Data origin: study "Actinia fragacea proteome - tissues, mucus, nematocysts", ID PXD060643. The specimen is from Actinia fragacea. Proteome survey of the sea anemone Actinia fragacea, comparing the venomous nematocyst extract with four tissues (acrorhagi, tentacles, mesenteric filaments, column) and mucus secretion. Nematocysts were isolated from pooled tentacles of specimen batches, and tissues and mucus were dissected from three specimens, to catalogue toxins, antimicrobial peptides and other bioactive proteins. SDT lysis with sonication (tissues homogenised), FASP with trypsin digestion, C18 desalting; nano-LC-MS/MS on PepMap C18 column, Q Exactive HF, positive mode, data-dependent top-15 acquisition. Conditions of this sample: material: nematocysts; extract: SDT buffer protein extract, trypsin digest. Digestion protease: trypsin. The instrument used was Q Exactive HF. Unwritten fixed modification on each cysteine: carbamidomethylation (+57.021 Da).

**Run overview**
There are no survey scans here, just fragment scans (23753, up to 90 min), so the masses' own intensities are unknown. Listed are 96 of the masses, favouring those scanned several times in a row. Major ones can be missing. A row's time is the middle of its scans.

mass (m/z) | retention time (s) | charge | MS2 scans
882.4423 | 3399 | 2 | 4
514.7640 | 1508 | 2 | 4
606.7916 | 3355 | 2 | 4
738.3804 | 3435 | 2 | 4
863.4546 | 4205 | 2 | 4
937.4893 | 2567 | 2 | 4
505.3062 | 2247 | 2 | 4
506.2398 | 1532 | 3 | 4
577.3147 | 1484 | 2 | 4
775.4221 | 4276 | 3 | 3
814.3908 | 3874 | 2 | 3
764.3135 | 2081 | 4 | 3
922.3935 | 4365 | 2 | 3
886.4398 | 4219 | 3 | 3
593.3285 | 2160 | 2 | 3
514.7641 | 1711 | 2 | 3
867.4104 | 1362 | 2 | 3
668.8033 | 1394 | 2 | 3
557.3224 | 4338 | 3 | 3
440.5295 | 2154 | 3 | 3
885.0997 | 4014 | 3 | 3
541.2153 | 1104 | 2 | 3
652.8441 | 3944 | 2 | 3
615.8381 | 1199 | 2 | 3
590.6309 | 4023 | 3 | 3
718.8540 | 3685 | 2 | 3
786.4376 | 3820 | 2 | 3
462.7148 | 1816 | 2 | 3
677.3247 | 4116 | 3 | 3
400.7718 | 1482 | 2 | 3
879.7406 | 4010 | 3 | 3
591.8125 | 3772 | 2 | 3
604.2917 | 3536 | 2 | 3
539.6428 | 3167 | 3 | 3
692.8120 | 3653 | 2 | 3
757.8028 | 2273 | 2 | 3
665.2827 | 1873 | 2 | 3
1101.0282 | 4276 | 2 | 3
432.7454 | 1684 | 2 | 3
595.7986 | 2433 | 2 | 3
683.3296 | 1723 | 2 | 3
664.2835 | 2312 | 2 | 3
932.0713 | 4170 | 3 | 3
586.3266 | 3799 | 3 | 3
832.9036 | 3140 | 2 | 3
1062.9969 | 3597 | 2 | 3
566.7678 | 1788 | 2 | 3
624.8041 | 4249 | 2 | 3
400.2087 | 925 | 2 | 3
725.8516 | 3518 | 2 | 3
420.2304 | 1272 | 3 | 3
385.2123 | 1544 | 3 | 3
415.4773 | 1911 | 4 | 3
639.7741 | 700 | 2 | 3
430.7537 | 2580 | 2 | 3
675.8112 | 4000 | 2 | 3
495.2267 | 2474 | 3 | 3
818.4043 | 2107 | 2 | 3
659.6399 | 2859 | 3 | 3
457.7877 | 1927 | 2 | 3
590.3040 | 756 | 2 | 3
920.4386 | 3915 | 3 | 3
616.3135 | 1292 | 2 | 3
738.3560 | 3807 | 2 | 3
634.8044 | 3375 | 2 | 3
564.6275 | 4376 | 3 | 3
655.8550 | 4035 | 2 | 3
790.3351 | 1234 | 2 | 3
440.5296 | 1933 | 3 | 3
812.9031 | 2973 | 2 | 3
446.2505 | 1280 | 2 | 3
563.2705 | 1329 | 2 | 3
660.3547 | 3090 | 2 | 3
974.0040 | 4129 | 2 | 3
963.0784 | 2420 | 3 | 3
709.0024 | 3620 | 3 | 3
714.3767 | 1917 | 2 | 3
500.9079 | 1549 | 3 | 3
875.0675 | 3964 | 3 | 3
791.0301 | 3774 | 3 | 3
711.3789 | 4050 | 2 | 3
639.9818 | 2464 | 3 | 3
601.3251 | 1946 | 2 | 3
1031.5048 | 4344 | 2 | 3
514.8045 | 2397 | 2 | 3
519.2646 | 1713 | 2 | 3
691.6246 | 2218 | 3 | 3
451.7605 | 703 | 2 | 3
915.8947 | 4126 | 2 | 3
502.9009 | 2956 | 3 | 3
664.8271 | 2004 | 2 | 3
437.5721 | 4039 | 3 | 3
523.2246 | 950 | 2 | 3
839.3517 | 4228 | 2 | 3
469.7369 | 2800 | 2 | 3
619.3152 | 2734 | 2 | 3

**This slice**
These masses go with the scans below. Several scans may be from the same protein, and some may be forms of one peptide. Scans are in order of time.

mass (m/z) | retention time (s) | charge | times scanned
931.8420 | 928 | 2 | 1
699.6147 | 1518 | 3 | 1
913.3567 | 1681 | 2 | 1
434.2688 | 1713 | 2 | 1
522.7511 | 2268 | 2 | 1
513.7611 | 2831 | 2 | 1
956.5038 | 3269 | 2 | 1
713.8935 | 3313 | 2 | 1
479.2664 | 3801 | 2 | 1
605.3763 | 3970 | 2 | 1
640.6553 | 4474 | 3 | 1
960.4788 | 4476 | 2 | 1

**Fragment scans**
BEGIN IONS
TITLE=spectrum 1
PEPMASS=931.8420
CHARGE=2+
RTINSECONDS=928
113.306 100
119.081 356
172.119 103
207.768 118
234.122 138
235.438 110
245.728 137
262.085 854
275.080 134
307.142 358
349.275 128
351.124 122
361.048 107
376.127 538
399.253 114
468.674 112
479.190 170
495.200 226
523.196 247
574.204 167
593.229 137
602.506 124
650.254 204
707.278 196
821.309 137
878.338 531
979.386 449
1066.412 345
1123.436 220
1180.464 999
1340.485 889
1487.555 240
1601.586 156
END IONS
Top candidate: TCNFCGGSTGGGGGNGDCK [99%]
Assigned peaks: b2 = 262.085, internal CN = 275.080, y2 = 307.142, b3 = 376.127, y4 = 479.190, a4 = 495.200, b4 = 523.196, y5 = 593.229, y6 = 650.254, y7 = 707.278, y9 = 821.309, y10 = 878.338, y11 = 979.386, y12 = 1066.412, y13 = 1123.436, y14 = 1180.464, y15 = 1340.485, y16 = 1487.555, y17 = 1601.586

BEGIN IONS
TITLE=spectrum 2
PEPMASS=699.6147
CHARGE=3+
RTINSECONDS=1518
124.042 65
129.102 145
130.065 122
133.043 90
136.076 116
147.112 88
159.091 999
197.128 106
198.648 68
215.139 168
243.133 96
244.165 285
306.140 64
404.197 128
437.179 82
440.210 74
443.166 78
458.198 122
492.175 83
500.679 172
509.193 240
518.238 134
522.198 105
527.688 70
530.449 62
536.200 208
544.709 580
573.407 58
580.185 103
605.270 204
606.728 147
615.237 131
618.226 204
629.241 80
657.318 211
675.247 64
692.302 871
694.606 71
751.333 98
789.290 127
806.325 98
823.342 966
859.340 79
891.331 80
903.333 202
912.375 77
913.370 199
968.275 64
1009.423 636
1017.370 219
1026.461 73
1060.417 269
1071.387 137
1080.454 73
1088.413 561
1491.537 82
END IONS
Top candidate: DRGECGNNNAWMSSNCPK [99%]
Assigned peaks: y1-H2O = 129.102, immonium C(cam) = 133.043, y1 = 147.112, immonium W = 159.091, y2 = 244.165, y3 = 404.197, b8-H2O++ = 443.166, b4 = 458.198, b9-NH3++ = 500.679, b9++ = 509.193, y4 = 518.238, b10-NH3++ = 536.200, b10++ = 544.709, y5 = 605.270, b5 = 618.226, b11-NH3++ = 629.241, b6 = 675.247, y6 = 692.302, b7 = 789.290, y7-NH3 = 806.325, y7 = 823.342, b8 = 903.333, y8 = 1009.423, b9 = 1017.370, a10 = 1060.417, b10-NH3 = 1071.387, y9 = 1080.454, b10 = 1088.413

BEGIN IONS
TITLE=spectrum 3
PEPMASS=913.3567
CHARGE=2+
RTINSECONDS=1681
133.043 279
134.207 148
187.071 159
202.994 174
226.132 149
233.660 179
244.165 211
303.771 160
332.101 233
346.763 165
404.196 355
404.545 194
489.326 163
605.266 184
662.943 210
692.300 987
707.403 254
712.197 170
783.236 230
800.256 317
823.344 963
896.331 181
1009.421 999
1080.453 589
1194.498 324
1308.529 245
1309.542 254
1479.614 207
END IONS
Relative to scan 2, this peptide measures about 271.12 Da lighter. Shared peaks include that scan's y2, y3, y5, y6, y7, y8 and y9. Moved by the same mass: that scan's b4 to 187.071 (b2 here).
Top candidate: GECGNNNAWMSSNCPK [99%]
Assigned peaks: immonium C(cam) = 133.043, b2 = 187.071, y2 = 244.165, internal CGN = 332.101, y3 = 404.196, y5 = 605.266, y6 = 692.300, b8-NH3 = 800.256, y7 = 823.344, y8 = 1009.421, y9 = 1080.453, y10 = 1194.498, y11 = 1308.529, y11 13C = 1309.542, y13 = 1479.614

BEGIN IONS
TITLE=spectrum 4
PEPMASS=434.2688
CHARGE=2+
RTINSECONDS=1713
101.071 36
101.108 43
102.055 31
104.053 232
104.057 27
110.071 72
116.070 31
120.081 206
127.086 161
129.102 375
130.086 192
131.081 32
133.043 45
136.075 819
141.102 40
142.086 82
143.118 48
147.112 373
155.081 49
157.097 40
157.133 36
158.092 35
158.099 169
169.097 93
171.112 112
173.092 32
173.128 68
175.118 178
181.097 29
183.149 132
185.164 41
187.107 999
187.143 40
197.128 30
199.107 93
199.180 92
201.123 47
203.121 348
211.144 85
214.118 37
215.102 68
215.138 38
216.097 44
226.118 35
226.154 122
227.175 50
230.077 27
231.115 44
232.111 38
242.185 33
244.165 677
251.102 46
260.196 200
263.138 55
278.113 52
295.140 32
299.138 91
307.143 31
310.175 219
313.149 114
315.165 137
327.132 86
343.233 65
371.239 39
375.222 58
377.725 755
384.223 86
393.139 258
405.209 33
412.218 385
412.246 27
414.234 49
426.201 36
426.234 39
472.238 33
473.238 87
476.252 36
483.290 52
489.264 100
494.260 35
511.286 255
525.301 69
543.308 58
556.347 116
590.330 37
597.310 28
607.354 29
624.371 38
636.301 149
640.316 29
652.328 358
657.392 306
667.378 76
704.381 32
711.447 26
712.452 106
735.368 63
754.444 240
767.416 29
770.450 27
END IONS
Top candidate: LPTNVVPK [99%]
Assigned peaks: immonium K = 101.108, y1-H2O = 129.102, y1-NH3 = 130.086, y1 = 147.112, a2 = 183.149, b2 = 211.144, y2-H2O = 226.154, y2 = 244.165, internal PTN-H2O = 295.140, internal PTN = 313.149, internal TNV = 315.165, y3 = 343.233, y7++ = 377.725, internal PTNV = 412.218, internal TNVV = 414.234, b4 = 426.234, internal PTNVV = 511.286, b5 = 525.301, y5 = 556.347, b6 = 624.371, y6 = 657.392, y7 = 754.444

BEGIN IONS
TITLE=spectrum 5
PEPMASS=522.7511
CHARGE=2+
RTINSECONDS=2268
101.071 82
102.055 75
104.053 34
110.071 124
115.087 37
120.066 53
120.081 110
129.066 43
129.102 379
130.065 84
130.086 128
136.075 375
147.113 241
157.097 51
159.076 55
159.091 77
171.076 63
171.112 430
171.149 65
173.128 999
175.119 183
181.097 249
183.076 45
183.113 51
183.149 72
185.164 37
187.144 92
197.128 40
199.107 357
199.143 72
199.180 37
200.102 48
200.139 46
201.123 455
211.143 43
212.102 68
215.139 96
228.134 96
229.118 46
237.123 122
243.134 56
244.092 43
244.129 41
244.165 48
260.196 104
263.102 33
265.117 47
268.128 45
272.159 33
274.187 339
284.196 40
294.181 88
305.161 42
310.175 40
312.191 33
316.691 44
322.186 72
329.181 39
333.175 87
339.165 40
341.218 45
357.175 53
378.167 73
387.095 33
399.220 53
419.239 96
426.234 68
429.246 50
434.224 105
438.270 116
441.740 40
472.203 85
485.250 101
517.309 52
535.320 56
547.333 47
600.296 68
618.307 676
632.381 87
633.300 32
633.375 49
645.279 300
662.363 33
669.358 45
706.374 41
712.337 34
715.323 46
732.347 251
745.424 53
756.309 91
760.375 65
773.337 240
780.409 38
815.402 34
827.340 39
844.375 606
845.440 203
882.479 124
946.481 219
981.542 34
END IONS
Top candidate: SLAQCYFR [99%]
Assigned peaks: immonium Q = 101.071, immonium F = 120.081, immonium Y = 136.075, a2 = 173.128, y1 = 175.119, b2-H2O = 183.113, b2 = 201.123, a3 = 244.165, b3 = 272.159, y2-NH3 = 305.161, y2 = 322.186, y3 = 485.250, y4 = 645.279, y5-NH3 = 756.309, y5 = 773.337, y6 = 844.375
Looks chimeric with: AGVENLVHIDKDVR [z=3] - b2 = 129.066, b3 = 228.134, y2 = 274.187, b4 = 357.175, y4 = 517.309, y7 = 882.479, y8 = 981.542

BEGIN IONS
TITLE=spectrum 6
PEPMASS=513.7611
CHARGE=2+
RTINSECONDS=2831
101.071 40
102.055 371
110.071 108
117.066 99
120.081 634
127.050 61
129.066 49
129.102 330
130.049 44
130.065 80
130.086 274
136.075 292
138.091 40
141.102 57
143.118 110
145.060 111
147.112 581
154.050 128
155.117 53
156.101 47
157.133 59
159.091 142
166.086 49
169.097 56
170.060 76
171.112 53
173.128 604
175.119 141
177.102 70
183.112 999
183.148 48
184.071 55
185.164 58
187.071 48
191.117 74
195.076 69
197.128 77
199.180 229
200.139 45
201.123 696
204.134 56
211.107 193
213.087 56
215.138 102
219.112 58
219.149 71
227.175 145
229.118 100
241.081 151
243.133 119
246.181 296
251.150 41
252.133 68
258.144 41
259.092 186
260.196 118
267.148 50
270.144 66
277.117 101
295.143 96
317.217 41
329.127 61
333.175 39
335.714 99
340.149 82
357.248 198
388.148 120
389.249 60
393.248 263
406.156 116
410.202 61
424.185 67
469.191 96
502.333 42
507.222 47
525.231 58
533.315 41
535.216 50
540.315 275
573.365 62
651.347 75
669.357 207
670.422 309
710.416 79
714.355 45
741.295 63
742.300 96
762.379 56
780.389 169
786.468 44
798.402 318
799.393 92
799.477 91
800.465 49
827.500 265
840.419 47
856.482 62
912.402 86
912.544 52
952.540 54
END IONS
Top candidate: EVEEFFVK [99%]
Assigned peaks: a1 = 102.055, immonium F = 120.081, y1-H2O = 129.102, y1-NH3 = 130.086, y1 = 147.112, a2 = 201.123, b2-H2O = 211.107, b2 = 229.118, y2 = 246.181, b3-H2O = 340.149, internal EEF-H2O = 388.148, y3 = 393.248, internal EEF = 406.156, internal EFF = 424.185, b4-H2O = 469.191, y4 = 540.315, y5-H2O = 651.347, y5 = 669.357, y6-H2O = 780.389, y6 = 798.402

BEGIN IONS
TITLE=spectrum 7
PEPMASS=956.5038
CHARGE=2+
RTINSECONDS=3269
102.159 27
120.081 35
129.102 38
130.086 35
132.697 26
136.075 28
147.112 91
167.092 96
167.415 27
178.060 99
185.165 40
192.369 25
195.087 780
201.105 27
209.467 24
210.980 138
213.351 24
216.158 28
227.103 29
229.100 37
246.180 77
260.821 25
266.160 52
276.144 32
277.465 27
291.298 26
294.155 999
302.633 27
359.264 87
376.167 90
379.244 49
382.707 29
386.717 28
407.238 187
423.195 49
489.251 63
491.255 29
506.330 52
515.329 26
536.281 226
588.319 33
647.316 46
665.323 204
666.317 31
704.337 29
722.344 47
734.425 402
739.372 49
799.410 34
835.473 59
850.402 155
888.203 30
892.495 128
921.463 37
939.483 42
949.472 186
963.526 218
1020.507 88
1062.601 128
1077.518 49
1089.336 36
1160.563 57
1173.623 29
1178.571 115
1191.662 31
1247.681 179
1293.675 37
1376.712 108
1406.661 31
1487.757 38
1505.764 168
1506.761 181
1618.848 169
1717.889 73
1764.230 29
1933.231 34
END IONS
Top candidate: GHVIEEGQVAGTPMFLVK [99%]
Assigned peaks: immonium F = 120.081, y1-H2O = 129.102, y1-NH3 = 130.086, y1 = 147.112, a2 = 167.092, b2 = 195.087, internal PM-CO = 201.105, internal PM = 229.100, y2 = 246.180, a3 = 266.160, b3-H2O = 276.144, b3 = 294.155, y3 = 359.264, internal PMF = 376.167, a4 = 379.244, b4 = 407.238, internal PMFL = 489.251, y4 = 506.330, b5 = 536.281, internal PMFLV = 588.319, b6-H2O = 647.316, b6 = 665.323, b7-H2O = 704.337, b7 = 722.344, y6 = 734.425, y7 = 835.473, b8 = 850.402, y8 = 892.495, b9 = 949.472, y9 = 963.526, b10 = 1020.507, y10 = 1062.601, b11 = 1077.518, b12-H2O = 1160.563, y11-NH3 = 1173.623, b12 = 1178.571, y12 = 1247.681, y13 = 1376.712, b14 = 1406.661, y14-H2O = 1487.757, y14 = 1505.764, y14 13C = 1506.761, y15 = 1618.848

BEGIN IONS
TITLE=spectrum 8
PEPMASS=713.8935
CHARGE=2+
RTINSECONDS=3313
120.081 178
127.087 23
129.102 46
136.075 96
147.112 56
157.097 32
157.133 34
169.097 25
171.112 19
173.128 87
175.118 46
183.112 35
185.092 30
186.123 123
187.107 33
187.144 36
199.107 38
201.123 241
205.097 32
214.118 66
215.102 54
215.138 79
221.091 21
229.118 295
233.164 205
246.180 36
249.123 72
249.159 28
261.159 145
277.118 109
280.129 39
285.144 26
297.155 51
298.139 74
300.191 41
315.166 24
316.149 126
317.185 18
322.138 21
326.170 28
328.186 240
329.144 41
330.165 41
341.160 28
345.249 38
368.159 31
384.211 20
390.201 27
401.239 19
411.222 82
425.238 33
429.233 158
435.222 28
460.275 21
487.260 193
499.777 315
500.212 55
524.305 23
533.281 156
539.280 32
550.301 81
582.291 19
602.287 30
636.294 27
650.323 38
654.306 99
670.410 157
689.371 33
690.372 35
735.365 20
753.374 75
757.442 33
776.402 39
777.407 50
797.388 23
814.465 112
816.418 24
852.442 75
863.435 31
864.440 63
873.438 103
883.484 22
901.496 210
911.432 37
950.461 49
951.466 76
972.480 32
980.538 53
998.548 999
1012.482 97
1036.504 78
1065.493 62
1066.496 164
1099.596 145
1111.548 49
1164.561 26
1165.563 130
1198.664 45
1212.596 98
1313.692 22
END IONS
Top candidate: no peptide assigned
Part of the spectrum fits: NVTVTNFTTSWR [z=2] - y1 = 175.118, b2 = 214.118, b3 = 315.166, y5 = 650.323, y7 = 911.432, y8 = 1012.482, y9 = 1111.548, y10 = 1212.596

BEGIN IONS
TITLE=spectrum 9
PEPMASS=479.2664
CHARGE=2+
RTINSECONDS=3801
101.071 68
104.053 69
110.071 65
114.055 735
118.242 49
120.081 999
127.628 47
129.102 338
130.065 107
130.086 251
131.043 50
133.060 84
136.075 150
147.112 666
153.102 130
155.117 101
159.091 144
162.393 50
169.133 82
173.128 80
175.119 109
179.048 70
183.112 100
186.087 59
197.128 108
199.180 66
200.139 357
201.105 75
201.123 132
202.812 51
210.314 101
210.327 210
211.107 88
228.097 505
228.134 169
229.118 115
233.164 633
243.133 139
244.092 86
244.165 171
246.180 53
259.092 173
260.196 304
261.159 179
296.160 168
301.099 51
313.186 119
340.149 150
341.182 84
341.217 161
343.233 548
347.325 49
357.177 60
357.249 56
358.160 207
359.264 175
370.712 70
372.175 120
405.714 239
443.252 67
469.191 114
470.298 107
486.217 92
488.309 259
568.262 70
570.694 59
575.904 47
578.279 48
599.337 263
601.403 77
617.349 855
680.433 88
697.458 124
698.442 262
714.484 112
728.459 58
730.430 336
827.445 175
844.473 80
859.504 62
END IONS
Top candidate: (+42.01)-ANIEEVLK [99%]
Assigned peaks: b1 = 114.055, y1-H2O = 129.102, y1-NH3 = 130.086, y1 = 147.112, b2 = 228.097, y2 = 260.196, a3 = 313.186, internal EEV-H2O = 340.149, b3 = 341.182, internal NIE = 357.177, internal EEV = 358.160, y3 = 359.264, internal IEE = 372.175, y4-H2O = 470.298, internal NIEE = 486.217, y4 = 488.309, y5-H2O = 599.337, y5 = 617.349, y6 = 730.430, y7-NH3 = 827.445, y7 = 844.473

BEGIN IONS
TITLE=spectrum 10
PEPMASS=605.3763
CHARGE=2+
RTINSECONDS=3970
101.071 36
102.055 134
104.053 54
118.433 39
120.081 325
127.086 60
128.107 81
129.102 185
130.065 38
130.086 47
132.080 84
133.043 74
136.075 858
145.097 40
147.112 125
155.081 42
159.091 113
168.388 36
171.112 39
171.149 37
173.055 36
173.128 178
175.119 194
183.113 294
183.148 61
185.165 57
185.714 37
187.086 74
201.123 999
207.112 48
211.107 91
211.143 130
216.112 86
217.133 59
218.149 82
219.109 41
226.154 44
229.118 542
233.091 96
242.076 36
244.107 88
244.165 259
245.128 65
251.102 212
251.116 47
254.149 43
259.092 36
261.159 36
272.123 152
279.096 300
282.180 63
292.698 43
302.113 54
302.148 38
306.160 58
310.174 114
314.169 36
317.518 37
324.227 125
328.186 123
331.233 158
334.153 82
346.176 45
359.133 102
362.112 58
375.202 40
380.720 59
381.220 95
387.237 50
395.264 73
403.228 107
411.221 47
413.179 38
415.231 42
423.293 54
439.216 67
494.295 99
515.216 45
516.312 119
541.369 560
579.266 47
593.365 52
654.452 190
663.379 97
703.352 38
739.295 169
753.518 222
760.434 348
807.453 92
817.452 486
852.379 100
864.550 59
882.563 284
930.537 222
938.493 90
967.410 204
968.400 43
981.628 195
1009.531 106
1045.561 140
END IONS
Top candidate: EVVEVLPLIAK [99%]
Assigned peaks: a1 = 102.055, y1-H2O = 129.102, y1-NH3 = 130.086, y1 = 147.112, a2 = 201.123, b2-H2O = 211.107, y2 = 218.149, b2 = 229.118, b3-H2O = 310.174, internal LPL = 324.227, b3 = 328.186, y3 = 331.233, internal PLIA = 395.264, internal VLPL = 423.293, b4-H2O = 439.216, y5 = 541.369, y6 = 654.452, y7 = 753.518, y8-H2O = 864.550, y8 = 882.563, y9 = 981.628
Looks chimeric with: YDLGPFLVER [z=2] - y1 = 175.119, b2 = 279.096, y3 = 403.228, y4 = 516.312, y5 = 663.379, y6 = 760.434, y7 = 817.452, y8 = 930.537, y9 = 1045.561

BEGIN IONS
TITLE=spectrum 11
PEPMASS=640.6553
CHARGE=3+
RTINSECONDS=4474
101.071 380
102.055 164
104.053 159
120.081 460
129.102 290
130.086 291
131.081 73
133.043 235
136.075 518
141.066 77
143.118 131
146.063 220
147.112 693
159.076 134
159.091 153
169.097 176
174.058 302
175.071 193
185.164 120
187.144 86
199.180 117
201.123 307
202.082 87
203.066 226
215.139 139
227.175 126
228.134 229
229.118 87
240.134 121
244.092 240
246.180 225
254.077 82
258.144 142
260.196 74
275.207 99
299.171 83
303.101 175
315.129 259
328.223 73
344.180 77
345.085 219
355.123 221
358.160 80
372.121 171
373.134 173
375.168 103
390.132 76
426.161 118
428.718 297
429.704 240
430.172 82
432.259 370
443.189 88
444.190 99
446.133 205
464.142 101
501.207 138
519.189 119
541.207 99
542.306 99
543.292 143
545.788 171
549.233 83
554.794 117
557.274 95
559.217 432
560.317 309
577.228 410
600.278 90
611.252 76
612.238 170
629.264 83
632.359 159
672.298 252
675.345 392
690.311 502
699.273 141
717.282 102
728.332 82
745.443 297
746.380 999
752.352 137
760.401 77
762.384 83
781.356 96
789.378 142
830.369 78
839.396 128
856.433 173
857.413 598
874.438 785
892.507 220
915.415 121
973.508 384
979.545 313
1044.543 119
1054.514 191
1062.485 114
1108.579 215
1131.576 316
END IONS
Top candidate: DSCTLLVSAVQADQWVK [99%]
Assigned peaks: immonium Q = 101.071, y1-H2O = 129.102, y1-NH3 = 130.086, internal SA-CO = 131.081, immonium C(cam) = 133.043, internal SA-H2O = 141.066, y1 = 147.112, internal SA = 159.076, immonium W = 159.091, a2 = 175.071, internal TL-CO = 187.144, internal LL-CO = 199.180, b2 = 203.066, internal TL = 215.139, internal LL = 227.175, internal VQ = 228.134, internal VSA-H2O = 240.134, internal DQ = 244.092, y2 = 246.180, internal VSA = 258.144, internal AVQ = 299.171, internal QAD = 315.129, internal TLL = 328.223, b3-H2O = 345.085, internal CTL = 375.168, y7-H2O++ = 428.718, internal DQW = 430.172, y3 = 432.259, internal QADQ = 443.189, b4-H2O = 446.133, b4 = 464.142, internal ADQW = 501.207, y4-H2O = 542.306, y4-NH3 = 543.292, a5 = 549.233, b5-H2O = 559.217, y4 = 560.317, b5 = 577.228, b6-H2O = 672.298, y5 = 675.345, b6 = 690.311, y6 = 746.380, b7 = 789.378, y7-H2O = 856.433, y7-NH3 = 857.413, y7 = 874.438, y8 = 973.508, y9 = 1044.543, y10 = 1131.576

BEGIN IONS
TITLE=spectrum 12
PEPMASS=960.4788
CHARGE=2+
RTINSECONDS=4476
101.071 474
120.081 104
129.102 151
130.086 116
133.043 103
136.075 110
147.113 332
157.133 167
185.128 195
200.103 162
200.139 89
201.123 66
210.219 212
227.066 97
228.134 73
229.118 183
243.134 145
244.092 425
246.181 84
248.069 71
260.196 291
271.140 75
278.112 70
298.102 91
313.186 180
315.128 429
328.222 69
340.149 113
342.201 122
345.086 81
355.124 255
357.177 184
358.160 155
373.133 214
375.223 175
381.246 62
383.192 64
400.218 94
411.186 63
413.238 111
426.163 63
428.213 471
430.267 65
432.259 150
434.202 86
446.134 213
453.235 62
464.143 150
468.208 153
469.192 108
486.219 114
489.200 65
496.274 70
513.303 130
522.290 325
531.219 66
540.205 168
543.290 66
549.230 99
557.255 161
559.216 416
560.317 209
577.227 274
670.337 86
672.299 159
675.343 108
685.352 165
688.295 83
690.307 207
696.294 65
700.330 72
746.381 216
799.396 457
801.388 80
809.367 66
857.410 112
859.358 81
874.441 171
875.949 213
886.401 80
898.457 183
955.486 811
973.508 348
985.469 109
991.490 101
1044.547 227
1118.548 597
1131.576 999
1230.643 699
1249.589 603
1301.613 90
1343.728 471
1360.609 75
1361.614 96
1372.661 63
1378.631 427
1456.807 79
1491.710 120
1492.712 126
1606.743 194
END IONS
Same neutral mass as scan 11, at another charge and at about the same time. The peaks in common include scan 11's y3, y4, y5, y6, y7, y8, y9 and y10.
Top candidate: DSCTLLVSAVQADQWVK [99%]
Assigned peaks: immonium Q = 101.071, y1-H2O = 129.102, y1-NH3 = 130.086, immonium C(cam) = 133.043, y1 = 147.113, y2 = 246.181, internal QAD = 315.128, internal TLL = 328.222, b3-H2O = 345.086, y3 = 432.259, b4-H2O = 446.134, b4 = 464.143, y4-NH3 = 543.290, a5 = 549.230, b5-H2O = 559.216, y4 = 560.317, b5 = 577.227, b6-H2O = 672.299, y5 = 675.343, b6 = 690.307, y6 = 746.381, y7-NH3 = 857.410, y7 = 874.441, y8 = 973.508, y9 = 1044.547, y10 = 1131.576, y11 = 1230.643, y12 = 1343.728, y13 = 1456.807

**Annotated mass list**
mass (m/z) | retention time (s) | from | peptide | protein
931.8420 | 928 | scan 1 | TCNFCGGSTGGGGGNGDCK | Metalloendopeptidase (A0A6P8HBG8)
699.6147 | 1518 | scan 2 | DRGECGNNNAWMSSNCPK | Metalloendopeptidase (A0A6P8HBG8)
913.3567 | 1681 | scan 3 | GECGNNNAWMSSNCPK | Metalloendopeptidase (A0A6P8HBG8)
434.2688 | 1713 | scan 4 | LPTNVVPK | Aminopeptidase (A0A6P8J852)
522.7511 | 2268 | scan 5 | SLAQCYFR | Deleted in malignant brain tumors 1 protein-like (A0A6P8HHI3)
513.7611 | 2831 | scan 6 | EVEEFFVK | Aminopeptidase (A0A6P8J852)
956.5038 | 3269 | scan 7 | GHVIEEGQVAGTPMFLVK | Translation elongation factor 2-like (A0A6P8HY58)
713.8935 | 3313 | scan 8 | unlabelled | -
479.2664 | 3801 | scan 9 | (+42.01)-ANIEEVLK | Uncharacterized protein LOC116295668 (A0A6P8HVQ5)
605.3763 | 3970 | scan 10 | EVVEVLPLIAK | Uncharacterized protein LOC116295668 (A0A6P8HVQ5)
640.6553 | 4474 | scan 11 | DSCTLLVSAVQADQWVK | Aminopeptidase (A0A6P8J852)
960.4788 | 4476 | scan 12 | DSCTLLVSAVQADQWVK | Aminopeptidase (A0A6P8J852)

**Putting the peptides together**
- Scans 1, 2 and 3: 3 peptides of Metalloendopeptidase (LOC116290089, A0A6P8HBG8, Actinia tenebrosa). These scans cover residues 322-339 and 548-566 of its 602 residues.
- Scans 4, 6, 11 and 12: 3 peptides of Aminopeptidase (LOC116307796, A0A6P8J852, Actinia tenebrosa). These scans cover residues 54-61, 561-577 and 863-870 of its 910 residues.
- Scans 9 and 10: 2 peptides of Uncharacterized protein LOC116295668 (LOC116295668, A0A6P8HVQ5, Actinia tenebrosa). These scans cover residues 2-9 and 577-587 of its 688 residues.